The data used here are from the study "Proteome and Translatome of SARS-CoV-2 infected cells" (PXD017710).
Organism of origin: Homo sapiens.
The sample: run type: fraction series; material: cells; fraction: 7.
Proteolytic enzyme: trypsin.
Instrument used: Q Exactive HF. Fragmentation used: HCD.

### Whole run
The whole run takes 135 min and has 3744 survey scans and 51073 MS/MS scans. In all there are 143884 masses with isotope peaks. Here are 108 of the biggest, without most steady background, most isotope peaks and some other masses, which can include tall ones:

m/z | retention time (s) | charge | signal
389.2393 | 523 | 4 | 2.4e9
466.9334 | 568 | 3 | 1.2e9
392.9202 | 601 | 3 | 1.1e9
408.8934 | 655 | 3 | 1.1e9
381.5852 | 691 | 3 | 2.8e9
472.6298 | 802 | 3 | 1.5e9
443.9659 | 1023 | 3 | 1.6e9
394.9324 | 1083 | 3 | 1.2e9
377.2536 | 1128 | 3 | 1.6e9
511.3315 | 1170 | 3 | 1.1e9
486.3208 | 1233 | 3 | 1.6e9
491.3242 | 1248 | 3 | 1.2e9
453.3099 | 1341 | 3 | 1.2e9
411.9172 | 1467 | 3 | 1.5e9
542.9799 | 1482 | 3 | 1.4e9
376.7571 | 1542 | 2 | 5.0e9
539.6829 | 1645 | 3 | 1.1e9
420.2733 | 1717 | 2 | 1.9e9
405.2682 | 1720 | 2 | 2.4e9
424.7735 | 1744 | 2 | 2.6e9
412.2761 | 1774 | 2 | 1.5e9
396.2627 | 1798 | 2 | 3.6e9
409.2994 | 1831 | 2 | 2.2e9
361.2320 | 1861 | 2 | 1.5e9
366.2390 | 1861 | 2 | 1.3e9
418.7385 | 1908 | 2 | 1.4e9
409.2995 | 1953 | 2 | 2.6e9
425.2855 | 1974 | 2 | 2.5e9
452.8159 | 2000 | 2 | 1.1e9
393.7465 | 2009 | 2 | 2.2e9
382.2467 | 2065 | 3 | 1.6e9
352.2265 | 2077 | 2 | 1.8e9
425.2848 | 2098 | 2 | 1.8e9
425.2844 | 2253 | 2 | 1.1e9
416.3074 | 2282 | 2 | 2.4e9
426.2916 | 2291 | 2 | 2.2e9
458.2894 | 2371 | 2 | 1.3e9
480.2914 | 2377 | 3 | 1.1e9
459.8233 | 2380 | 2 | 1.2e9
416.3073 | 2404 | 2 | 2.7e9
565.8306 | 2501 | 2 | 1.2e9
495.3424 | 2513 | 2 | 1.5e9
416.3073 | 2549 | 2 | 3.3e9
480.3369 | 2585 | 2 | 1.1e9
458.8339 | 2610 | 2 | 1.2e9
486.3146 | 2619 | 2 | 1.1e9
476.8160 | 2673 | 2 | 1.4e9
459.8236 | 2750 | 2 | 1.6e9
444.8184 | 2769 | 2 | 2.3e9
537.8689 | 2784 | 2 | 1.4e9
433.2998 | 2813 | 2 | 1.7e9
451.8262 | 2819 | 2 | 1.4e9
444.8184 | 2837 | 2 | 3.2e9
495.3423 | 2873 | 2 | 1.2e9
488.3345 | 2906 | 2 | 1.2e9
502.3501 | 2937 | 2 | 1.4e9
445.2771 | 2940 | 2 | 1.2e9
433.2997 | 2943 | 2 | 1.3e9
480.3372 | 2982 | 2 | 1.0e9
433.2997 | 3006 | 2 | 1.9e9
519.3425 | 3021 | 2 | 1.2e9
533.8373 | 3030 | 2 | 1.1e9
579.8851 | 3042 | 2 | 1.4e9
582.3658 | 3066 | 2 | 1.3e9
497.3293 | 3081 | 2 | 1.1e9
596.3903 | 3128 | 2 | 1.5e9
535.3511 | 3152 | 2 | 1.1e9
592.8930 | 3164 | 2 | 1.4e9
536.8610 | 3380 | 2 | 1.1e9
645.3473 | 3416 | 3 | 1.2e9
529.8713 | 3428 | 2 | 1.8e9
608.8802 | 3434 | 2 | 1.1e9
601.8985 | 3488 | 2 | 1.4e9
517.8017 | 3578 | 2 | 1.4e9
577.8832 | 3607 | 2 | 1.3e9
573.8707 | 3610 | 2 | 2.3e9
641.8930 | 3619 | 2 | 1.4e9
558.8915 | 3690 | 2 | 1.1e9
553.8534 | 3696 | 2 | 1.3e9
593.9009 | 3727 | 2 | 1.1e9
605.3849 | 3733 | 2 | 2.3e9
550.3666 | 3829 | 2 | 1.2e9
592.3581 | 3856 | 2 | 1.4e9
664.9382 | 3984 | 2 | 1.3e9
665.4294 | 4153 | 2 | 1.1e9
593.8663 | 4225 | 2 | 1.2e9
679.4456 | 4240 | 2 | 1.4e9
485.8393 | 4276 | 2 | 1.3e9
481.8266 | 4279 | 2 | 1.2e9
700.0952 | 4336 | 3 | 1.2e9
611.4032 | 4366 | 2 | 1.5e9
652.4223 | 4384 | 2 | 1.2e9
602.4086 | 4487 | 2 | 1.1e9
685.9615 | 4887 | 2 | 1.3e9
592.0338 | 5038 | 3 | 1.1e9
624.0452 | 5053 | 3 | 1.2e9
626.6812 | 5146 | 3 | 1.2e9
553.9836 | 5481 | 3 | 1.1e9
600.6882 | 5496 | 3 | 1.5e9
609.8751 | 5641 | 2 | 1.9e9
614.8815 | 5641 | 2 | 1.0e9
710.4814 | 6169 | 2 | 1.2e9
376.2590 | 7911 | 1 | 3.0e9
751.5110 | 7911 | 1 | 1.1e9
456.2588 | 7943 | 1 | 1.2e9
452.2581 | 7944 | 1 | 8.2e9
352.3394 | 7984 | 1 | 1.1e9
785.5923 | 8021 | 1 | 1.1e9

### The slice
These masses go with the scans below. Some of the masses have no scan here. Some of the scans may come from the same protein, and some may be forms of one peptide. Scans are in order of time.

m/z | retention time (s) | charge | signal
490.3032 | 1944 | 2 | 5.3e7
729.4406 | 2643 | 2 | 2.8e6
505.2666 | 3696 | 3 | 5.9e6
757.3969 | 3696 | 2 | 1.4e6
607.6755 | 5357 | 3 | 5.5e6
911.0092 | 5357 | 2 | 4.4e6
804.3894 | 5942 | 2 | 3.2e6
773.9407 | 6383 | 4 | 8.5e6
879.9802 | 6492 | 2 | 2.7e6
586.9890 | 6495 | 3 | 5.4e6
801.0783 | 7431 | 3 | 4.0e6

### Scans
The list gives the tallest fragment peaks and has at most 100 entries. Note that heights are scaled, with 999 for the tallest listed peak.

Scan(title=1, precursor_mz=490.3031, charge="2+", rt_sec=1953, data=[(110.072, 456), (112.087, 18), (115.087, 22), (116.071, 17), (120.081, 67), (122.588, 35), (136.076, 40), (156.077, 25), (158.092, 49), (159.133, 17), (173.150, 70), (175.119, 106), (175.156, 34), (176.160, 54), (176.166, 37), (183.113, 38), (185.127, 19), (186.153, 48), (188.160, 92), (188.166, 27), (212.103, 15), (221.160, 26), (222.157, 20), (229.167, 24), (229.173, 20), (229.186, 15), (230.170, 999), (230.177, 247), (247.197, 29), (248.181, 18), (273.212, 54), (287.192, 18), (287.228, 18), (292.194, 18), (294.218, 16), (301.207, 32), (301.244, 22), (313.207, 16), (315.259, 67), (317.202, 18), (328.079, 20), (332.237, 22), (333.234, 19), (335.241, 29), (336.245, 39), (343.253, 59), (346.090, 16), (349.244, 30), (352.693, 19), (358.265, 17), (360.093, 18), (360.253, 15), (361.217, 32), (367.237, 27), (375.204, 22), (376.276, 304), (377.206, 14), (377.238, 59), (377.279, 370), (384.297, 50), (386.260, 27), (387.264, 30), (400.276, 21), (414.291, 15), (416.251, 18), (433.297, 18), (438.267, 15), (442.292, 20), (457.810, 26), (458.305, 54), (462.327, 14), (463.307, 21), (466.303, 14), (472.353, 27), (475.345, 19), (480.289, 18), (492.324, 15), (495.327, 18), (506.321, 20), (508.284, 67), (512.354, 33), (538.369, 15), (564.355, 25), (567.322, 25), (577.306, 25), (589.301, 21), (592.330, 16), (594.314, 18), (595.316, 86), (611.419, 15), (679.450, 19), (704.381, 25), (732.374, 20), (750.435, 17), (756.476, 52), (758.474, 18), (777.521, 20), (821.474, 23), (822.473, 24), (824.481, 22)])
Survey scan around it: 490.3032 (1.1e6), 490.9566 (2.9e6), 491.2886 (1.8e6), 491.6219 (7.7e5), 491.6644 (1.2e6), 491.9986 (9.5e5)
Matched peaks: -
Interpretation: no peptide assigned

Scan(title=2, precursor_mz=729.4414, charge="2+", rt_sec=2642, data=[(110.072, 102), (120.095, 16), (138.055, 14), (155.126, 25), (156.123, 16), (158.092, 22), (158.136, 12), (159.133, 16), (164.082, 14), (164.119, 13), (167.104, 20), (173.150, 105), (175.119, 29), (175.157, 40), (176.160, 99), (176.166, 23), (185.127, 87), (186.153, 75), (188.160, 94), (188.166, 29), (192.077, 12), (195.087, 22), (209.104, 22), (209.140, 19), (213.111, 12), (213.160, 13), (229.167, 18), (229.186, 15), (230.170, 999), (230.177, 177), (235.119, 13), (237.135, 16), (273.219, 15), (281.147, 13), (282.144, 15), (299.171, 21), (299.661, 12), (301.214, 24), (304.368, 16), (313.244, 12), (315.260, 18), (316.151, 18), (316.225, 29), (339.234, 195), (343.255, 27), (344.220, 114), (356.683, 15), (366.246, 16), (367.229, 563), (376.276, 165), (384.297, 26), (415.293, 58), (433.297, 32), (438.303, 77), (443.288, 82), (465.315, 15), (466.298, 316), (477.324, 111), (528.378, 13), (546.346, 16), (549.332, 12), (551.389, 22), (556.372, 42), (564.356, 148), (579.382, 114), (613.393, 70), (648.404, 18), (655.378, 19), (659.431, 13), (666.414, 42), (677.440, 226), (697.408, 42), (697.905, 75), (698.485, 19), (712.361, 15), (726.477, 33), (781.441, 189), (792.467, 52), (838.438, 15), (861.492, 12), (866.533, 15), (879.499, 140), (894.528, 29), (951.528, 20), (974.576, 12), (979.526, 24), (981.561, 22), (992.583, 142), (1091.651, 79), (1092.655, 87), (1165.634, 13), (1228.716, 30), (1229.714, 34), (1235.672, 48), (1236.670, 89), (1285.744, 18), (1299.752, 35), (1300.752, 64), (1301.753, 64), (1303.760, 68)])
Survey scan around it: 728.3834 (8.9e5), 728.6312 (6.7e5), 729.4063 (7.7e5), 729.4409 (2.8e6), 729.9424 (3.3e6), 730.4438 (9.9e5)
Matched peaks: 376.276 is y1; 477.324 is y2; 564.356 is y3; 677.440 is y4; 792.467 is y5; 879.499 is y6; 992.583 is y7; 1091.651 is y8; 367.229 is b1; 466.298 is b2; 579.382 is b3; 666.414 is b4; 781.441 is b5; 894.528 is b6; 981.561 is b7; 546.346 is y3-H2O; 659.431 is y4-H2O; 861.492 is y6-H2O; 974.576 is y7-H2O; 648.404 is b4-H2O; 339.234 is a1; 438.303 is a2; 551.389 is a3; 866.533 is a6; 213.160 is internal-VL; 316.151 is internal-LSD; 110.072 is Imm-H; 230.170 is tag ion; 1092.655 is y8 iso1
Interpretation: [TMT6plex]-HVLSDLSTK[TMT6plex]
Probability correct: 99%

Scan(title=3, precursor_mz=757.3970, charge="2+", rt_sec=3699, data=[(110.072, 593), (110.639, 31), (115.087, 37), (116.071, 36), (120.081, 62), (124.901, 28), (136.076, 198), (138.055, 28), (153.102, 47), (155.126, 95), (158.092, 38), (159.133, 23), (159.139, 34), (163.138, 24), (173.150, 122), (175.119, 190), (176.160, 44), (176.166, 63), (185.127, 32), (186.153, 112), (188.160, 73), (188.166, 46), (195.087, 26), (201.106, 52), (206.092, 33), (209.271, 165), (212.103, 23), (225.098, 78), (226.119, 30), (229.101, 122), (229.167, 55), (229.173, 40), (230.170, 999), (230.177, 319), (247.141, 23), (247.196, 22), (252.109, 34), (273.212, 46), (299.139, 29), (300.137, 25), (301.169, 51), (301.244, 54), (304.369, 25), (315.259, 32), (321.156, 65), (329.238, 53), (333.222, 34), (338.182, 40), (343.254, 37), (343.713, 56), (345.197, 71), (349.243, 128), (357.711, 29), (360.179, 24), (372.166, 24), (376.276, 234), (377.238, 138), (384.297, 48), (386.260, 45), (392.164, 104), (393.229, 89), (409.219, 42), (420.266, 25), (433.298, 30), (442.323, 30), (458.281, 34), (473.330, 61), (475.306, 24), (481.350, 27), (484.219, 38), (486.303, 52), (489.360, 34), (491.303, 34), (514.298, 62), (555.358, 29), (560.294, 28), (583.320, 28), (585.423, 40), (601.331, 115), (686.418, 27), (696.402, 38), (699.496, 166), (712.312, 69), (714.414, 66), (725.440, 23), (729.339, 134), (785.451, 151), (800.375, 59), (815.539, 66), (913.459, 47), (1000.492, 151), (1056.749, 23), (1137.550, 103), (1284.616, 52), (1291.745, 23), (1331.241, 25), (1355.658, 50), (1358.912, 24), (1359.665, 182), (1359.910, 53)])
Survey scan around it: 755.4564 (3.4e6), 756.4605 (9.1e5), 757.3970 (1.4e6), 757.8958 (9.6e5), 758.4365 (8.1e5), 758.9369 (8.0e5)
Matched peaks: 175.119 is y1; 338.182 is y2; 729.339 is y5; 800.375 is y6; 913.459 is y7; 1000.492 is y8; 1137.550 is y9; 377.238 is b1; 514.298 is b2; 601.331 is b3; 714.414 is b4; 785.451 is b5; 393.229 is b5++; 158.092 is y1-NH3; 321.156 is y2-NH3; 484.219 is y3-NH3; 712.312 is y5-NH3; 583.320 is b3-H2O; 696.402 is b4-H2O; 349.243 is a1; 486.303 is a2; 686.418 is a4; 300.137 is internal-APM; 392.164 is internal-PMY; 409.219 is internal-HSLA; 110.072 is Imm-H; 120.081 is Imm-F; 136.076 is Imm-Y; 230.170 is tag ion
Interpretation: [TMT6plex]-FHSLAPMYYR
Probability correct: 99%

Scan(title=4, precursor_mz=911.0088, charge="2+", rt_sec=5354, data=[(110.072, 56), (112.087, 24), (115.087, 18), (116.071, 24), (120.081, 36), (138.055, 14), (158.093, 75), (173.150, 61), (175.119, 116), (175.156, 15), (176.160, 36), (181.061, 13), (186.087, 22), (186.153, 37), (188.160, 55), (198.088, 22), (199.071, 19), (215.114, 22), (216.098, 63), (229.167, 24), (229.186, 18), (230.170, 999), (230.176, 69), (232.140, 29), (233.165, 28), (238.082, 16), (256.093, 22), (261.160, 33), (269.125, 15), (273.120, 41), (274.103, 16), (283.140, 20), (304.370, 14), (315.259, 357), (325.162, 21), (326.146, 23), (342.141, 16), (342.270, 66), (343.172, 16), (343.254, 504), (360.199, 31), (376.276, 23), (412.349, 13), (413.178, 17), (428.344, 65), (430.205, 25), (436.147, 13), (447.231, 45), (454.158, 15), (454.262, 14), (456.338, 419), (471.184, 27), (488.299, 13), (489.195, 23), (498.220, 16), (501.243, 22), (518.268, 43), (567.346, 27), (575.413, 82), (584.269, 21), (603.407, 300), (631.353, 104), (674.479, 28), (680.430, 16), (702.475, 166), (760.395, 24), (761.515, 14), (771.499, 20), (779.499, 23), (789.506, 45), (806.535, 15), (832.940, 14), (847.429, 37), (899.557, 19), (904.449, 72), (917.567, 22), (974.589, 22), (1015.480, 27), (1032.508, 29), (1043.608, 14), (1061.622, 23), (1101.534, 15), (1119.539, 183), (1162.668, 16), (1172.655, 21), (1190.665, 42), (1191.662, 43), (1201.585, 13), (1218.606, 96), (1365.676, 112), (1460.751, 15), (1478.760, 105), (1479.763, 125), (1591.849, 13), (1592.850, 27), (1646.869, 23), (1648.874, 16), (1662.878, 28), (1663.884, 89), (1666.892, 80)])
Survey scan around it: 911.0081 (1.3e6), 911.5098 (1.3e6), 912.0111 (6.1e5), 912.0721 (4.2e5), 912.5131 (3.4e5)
Matched peaks: 175.119 is y1; 232.140 is y2; 360.199 is y3; 447.231 is y4; 518.268 is y5; 631.353 is y6; 760.395 is y7; 847.429 is y8; 904.449 is y9; 1032.508 is y10; 1119.539 is y11; 1218.606 is y12; 1365.676 is y13; 1478.760 is y14; 343.254 is b1; 456.338 is b2; 603.407 is b3; 702.475 is b4; 789.506 is b5; 917.567 is b6; 974.589 is b7; 1061.622 is b8; 1190.665 is b9; 158.093 is y1-NH3; 215.114 is y2-NH3; 343.172 is y3-NH3; 430.205 is y4-NH3; 501.243 is y5-NH3; 1015.480 is y10-NH3; 1101.534 is y11-H2O; 1201.585 is y12-NH3; 1460.751 is y14-H2O; 771.499 is b5-H2O; 899.557 is b6-H2O; 1043.608 is b8-H2O; 1172.655 is b9-H2O; 315.259 is a1; 428.344 is a2; 575.413 is a3; 674.479 is a4; 761.515 is a5; 1162.668 is a9; 186.087 is internal-QG; 198.088 is internal-SQ-H2O; 216.098 is internal-SQ; 233.165 is internal-LF-CO; 256.093 is internal-GSE-H2O; 261.160 is internal-LF; 273.120 is internal-SQG; 274.103 is internal-GSE; 112.087 is Imm-R-NH3; 120.081 is Imm-F; 230.170 is tag ion; 1191.662 is b9 iso1; 1479.763 is y14 iso1
Interpretation: [TMT6plex]-ILFVSQGSEIASQGR
Probability correct: 99%

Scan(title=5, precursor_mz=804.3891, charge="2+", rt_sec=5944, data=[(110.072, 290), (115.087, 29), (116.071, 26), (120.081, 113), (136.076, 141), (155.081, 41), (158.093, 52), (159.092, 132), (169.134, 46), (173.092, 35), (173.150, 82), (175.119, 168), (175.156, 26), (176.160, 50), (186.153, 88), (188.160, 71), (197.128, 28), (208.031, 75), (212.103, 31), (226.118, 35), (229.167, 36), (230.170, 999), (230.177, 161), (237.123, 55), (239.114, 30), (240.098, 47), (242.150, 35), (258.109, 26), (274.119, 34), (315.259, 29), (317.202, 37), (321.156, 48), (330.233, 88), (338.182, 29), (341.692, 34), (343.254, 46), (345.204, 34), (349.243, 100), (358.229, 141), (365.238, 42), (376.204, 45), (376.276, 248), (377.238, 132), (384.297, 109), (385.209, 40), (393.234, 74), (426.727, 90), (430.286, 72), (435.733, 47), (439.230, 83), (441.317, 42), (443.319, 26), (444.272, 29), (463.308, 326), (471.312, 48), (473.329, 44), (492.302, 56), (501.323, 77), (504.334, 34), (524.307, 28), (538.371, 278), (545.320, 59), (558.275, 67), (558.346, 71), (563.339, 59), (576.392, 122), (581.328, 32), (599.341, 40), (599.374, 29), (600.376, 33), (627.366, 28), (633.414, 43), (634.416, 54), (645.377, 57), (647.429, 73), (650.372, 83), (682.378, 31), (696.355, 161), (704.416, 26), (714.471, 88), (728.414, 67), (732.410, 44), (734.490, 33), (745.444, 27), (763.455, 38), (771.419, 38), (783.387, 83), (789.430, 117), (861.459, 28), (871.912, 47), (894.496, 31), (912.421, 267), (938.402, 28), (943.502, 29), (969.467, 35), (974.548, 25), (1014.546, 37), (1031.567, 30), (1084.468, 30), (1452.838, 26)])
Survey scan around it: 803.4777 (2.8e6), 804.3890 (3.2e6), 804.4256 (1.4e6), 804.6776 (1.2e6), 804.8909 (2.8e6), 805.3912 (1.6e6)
Matched peaks: 175.119 is y1; 338.182 is y2; 439.230 is y3; 912.421 is y7; 1084.468 is y9; 377.238 is b1; 524.307 is b2; 581.328 is b3; 696.355 is b4; 783.387 is b5; 969.467 is b6; 158.093 is y1-NH3; 321.156 is y2-NH3; 349.243 is a1; 120.081 is Imm-F; 136.076 is Imm-Y; 159.092 is Imm-W; 230.170 is tag ion
Interpretation: [TMT6plex]-FFGN[Deamidated]SWAETYR
Probability correct: 99%

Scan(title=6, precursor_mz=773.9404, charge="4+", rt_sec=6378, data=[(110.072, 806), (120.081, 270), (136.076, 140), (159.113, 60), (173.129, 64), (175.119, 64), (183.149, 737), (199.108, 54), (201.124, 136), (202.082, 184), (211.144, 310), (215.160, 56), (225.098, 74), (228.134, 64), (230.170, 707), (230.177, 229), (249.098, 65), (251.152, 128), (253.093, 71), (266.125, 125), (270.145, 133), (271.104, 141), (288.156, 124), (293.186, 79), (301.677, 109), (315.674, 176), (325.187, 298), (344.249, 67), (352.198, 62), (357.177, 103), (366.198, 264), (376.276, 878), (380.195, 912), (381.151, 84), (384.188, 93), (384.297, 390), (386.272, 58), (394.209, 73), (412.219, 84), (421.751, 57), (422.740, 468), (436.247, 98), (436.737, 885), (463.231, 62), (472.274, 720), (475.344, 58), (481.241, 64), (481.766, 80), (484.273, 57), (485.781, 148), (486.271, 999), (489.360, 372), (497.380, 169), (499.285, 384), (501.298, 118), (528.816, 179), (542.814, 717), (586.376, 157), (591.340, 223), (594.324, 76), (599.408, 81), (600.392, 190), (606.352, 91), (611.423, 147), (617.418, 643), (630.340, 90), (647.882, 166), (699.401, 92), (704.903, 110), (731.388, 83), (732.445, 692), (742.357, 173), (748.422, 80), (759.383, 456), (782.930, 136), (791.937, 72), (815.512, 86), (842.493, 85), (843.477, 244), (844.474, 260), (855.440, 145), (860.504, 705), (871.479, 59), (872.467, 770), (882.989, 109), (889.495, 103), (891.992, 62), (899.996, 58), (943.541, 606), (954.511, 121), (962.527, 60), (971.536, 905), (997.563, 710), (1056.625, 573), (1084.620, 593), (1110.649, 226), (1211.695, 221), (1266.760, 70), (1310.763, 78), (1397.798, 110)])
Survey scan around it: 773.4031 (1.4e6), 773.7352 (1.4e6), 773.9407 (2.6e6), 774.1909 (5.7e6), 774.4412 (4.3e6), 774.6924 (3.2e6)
Matched peaks: 376.276 is y1; 489.360 is y2; 617.418 is y3; 732.445 is y4; 860.504 is y5; 997.563 is y6; 499.285 is y6++; 1110.649 is y7; 1211.695 is y8; 606.352 is y8++; 1310.763 is y9; 1397.798 is y10; 699.401 is y10++; 899.996 is y14++; 386.272 is b1; 501.298 is b2; 251.152 is b2++; 630.340 is b3; 315.674 is b3++; 759.383 is b4; 380.195 is b4++; 872.467 is b5; 436.737 is b5++; 971.536 is b6; 486.271 is b6++; 1084.620 is b7; 542.814 is b7++; 591.340 is b8++; 647.882 is b9++; 704.903 is b10++; 748.422 is b11++; 791.937 is b12++; 891.992 is b14++; 599.408 is y3-H2O; 600.392 is y3-NH3; 842.493 is y5-H2O; 843.477 is y5-NH3; 421.751 is y5-H2O++; 484.273 is b2-NH3; 742.357 is b4-NH3; 855.440 is b5-NH3; 954.511 is b6-NH3; 782.930 is b12-H2O++; 882.989 is b14-H2O++; 731.388 is a4; 844.474 is a5; 943.541 is a6; 1056.625 is a7; 173.129 is internal-SL-CO; 183.149 is internal-LP-CO; 201.124 is internal-SL; 202.082 is internal-NS; 211.144 is internal-LP; 228.134 is internal-IN; 266.125 is internal-HQ; 270.145 is internal-SSL-H2O; 288.156 is internal-SSL; 325.187 is internal-PIN; 352.198 is internal-TLH; 357.177 is internal-DQL; 381.151 is internal-HQD; 412.219 is internal-PINS; 110.072 is Imm-H; 230.170 is tag ion
Interpretation: [TMT6plex]-RDEELVLPINSSLSVTLHQDQLK[TMT6plex]
Probability correct: 99%

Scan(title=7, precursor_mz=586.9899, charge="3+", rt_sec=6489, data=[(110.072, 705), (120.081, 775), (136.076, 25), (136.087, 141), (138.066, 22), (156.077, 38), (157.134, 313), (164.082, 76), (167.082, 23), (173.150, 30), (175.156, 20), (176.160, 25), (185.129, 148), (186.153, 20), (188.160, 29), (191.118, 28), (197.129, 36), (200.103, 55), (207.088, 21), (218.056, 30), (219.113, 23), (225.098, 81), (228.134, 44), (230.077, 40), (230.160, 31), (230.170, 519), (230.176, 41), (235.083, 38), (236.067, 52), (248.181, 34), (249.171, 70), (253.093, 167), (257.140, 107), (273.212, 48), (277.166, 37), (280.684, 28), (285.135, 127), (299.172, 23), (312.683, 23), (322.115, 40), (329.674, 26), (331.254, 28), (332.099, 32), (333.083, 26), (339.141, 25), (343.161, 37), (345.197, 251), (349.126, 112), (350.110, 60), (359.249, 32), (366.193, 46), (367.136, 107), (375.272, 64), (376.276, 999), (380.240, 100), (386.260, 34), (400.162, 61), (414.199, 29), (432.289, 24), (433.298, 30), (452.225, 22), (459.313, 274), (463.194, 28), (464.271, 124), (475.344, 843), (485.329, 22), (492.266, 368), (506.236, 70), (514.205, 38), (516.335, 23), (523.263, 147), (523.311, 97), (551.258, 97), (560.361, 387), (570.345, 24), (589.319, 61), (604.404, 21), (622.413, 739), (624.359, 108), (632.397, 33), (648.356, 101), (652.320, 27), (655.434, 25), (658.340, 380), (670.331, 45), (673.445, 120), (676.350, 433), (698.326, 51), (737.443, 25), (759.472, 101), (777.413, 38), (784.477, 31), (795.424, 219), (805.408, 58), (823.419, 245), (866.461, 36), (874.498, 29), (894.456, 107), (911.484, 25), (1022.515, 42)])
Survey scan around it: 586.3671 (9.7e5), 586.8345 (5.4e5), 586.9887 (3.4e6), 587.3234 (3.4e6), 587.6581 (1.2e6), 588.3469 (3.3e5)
Matched peaks: 376.276 is y1; 523.311 is y2; 624.359 is y3; 312.683 is y3++; 737.443 is y4; 345.197 is b1; 492.266 is b2; 589.319 is b3; 676.350 is b4; 823.419 is b5; 894.456 is b6; 1022.515 is b7; 359.249 is y1-NH3; 459.313 is y2-CH4SO; 560.361 is y3-CH4SO; 280.684 is y3-CH4SO++; 673.445 is y4-CH4SO; 658.340 is b4-H2O; 805.408 is b5-H2O; 464.271 is a2; 648.356 is a4; 795.424 is a5; 866.461 is a6; 120.081 is Imm-F; 230.170 is tag ion
Interpretation: [TMT6plex]-DFPSFAQLTM[Oxidation]K[TMT6plex]
Probability correct: 99%

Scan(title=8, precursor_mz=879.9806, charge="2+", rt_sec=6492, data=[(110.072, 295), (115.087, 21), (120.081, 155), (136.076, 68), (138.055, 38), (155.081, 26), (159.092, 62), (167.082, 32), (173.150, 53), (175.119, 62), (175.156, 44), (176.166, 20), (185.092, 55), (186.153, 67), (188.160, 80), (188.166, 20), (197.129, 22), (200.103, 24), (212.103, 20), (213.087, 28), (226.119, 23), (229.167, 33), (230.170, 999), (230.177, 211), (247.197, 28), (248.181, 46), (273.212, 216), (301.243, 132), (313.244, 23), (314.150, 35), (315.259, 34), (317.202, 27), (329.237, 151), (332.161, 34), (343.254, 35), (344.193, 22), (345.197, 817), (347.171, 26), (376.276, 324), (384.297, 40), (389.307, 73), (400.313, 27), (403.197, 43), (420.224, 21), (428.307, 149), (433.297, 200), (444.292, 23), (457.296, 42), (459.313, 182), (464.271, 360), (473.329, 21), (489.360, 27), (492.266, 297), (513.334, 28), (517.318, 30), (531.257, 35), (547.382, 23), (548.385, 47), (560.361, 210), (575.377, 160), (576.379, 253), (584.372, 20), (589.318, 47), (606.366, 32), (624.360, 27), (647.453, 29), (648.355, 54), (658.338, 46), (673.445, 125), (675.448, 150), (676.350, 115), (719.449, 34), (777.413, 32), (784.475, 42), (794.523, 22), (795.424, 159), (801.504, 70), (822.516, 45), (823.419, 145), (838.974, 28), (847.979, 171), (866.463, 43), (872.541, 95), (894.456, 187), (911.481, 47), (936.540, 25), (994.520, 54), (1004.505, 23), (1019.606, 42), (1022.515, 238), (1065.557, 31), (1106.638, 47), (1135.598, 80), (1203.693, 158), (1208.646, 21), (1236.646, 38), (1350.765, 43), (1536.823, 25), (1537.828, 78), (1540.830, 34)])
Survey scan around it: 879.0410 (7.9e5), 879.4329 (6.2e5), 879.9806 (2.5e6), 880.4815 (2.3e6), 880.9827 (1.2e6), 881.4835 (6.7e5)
Same neutral mass as scan 7, at another charge and at about the same time. Recurring here: that scan's b2, b3, b4, b5, b6, b7, y1 and y3.
Matched peaks: 376.276 is y1; 624.360 is y3; 936.540 is y6; 345.197 is b1; 492.266 is b2; 589.318 is b3; 676.350 is b4; 823.419 is b5; 894.456 is b6; 1022.515 is b7; 1135.598 is b8; 1236.646 is b9; 459.313 is y2-CH4SO; 560.361 is y3-CH4SO; 673.445 is y4-CH4SO; 801.504 is y5-CH4SO; 872.541 is y6-CH4SO; 1019.606 is y7-CH4SO; 1106.638 is y8-CH4SO; 1203.693 is y9-CH4SO; 1350.765 is y10-CH4SO; 658.338 is b4-H2O; 1004.505 is b7-H2O; 317.202 is a1; 464.271 is a2; 648.355 is a4; 795.424 is a5; 866.463 is a6; 994.520 is a7; 1208.646 is a9; 847.979 is parent-CH4SO++; 314.150 is internal-FPS-H2O; 332.161 is internal-FPS; 347.171 is internal-FAQ; 403.197 is internal-PSFA; 531.257 is internal-PSFAQ; 120.081 is Imm-F; 230.170 is tag ion
Interpretation: [TMT6plex]-DFPSFAQLTM[Oxidation]K[TMT6plex]
Probability correct: 99%

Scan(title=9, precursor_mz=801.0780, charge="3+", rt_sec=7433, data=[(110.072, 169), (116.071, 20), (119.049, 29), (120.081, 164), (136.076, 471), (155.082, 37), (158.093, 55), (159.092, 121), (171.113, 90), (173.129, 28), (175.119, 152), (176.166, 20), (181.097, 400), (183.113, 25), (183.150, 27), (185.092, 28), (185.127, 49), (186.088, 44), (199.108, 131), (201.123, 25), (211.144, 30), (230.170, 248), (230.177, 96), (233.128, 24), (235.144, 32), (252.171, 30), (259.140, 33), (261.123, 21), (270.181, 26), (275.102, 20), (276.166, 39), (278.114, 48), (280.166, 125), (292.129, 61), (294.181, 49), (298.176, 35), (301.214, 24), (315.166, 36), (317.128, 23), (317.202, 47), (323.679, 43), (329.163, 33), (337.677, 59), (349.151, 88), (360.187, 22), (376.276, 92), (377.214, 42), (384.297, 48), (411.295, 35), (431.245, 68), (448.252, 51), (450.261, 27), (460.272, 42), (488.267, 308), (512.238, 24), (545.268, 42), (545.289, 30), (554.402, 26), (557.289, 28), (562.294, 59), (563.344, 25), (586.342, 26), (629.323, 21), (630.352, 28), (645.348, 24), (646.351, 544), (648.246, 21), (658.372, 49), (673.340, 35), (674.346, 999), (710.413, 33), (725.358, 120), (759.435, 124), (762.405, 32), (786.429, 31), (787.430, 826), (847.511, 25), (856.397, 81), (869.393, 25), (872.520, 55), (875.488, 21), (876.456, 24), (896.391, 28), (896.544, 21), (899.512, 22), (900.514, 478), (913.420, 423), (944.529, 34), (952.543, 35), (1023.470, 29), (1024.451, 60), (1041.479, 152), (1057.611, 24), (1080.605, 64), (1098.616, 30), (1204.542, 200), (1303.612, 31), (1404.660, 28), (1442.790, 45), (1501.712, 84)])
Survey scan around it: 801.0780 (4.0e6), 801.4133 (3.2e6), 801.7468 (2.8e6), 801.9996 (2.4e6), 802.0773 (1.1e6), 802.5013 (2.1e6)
Matched peaks: 175.119 is y1; 276.166 is y2; 377.214 is y3; 448.252 is y4; 562.294 is y5; 725.358 is y6; 856.397 is y7; 913.420 is y8; 1041.479 is y9; 1204.542 is y10; 1303.612 is y11; 1404.660 is y12; 1501.712 is y13; 317.202 is b1; 431.245 is b2; 488.267 is b3; 674.346 is b4; 787.430 is b5; 900.514 is b6; 1098.616 is b8; 158.093 is y1-NH3; 259.140 is y2-NH3; 360.187 is y3-NH3; 545.268 is y5-NH3; 896.391 is y8-NH3; 1023.470 is y9-H2O; 1024.451 is y9-NH3; 512.238 is y9-H2O++; 1080.605 is b8-H2O; 460.272 is a3; 646.351 is a4; 759.435 is a5; 872.520 is a6; 171.113 is internal-PT-CO; 173.129 is internal-TV-CO; 181.097 is internal-PT-H2O; 183.113 is internal-TV-H2O; 183.150 is internal-LP-CO; 186.088 is internal-QG; 199.108 is internal-PT; 201.123 is internal-TV; 211.144 is internal-LP; 278.114 is internal-YN; 280.166 is internal-PTV-H2O; 292.129 is internal-YQ; 298.176 is internal-PTV; 317.128 is internal-QGM; 349.151 is internal-YQG; 136.076 is Imm-Y; 159.092 is Imm-W; 230.170 is tag ion
Interpretation: [TMT6plex]-SNGWILPTVYQGMYNATTR
Probability correct: 99%

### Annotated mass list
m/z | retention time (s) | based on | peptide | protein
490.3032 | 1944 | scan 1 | no label | -
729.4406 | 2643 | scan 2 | [TMT6plex]-HVLSDLSTK[TMT6plex] | UFSP2
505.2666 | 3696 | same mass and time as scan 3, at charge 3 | [TMT6plex]-FHSLAPMYYR | RAB31
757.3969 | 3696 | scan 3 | [TMT6plex]-FHSLAPMYYR | RAB31
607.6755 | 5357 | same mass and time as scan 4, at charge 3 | [TMT6plex]-ILFVSQGSEIASQGR | UFSP2
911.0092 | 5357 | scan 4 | [TMT6plex]-ILFVSQGSEIASQGR | UFSP2
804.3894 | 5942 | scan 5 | [TMT6plex]-FFGN[Deamidated]SWAETYR | AKR7A2
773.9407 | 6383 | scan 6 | [TMT6plex]-RDEELVLPINSSLSVTLHQDQLK[TMT6plex] | MVD
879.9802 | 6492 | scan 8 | [TMT6plex]-DFPSFAQLTM[Oxidation]K[TMT6plex] | MVD
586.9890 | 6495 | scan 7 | [TMT6plex]-DFPSFAQLTM[Oxidation]K[TMT6plex] | MVD
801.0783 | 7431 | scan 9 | [TMT6plex]-SNGWILPTVYQGMYNATTR | AKR7A2

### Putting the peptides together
- Scans 2 and 4: 2 peptides of Ufm1-specific protease 2 (UFSP2, Q9NUQ7). These scans cover residues 37-45 and 370-384 of its 469 residues.
- Scans 5 and 9: 2 peptides of Aflatoxin B1 aldehyde reductase member 2 (AKR7A2, O43488). These scans cover residues 187-205 and 251-261 of its 359 residues.
- Scans 6, 7 and 8: 2 peptides of Diphosphomevalonate decarboxylase (MVD, P53602). These scans cover residues 27-49 and 248-258 of its 400 residues.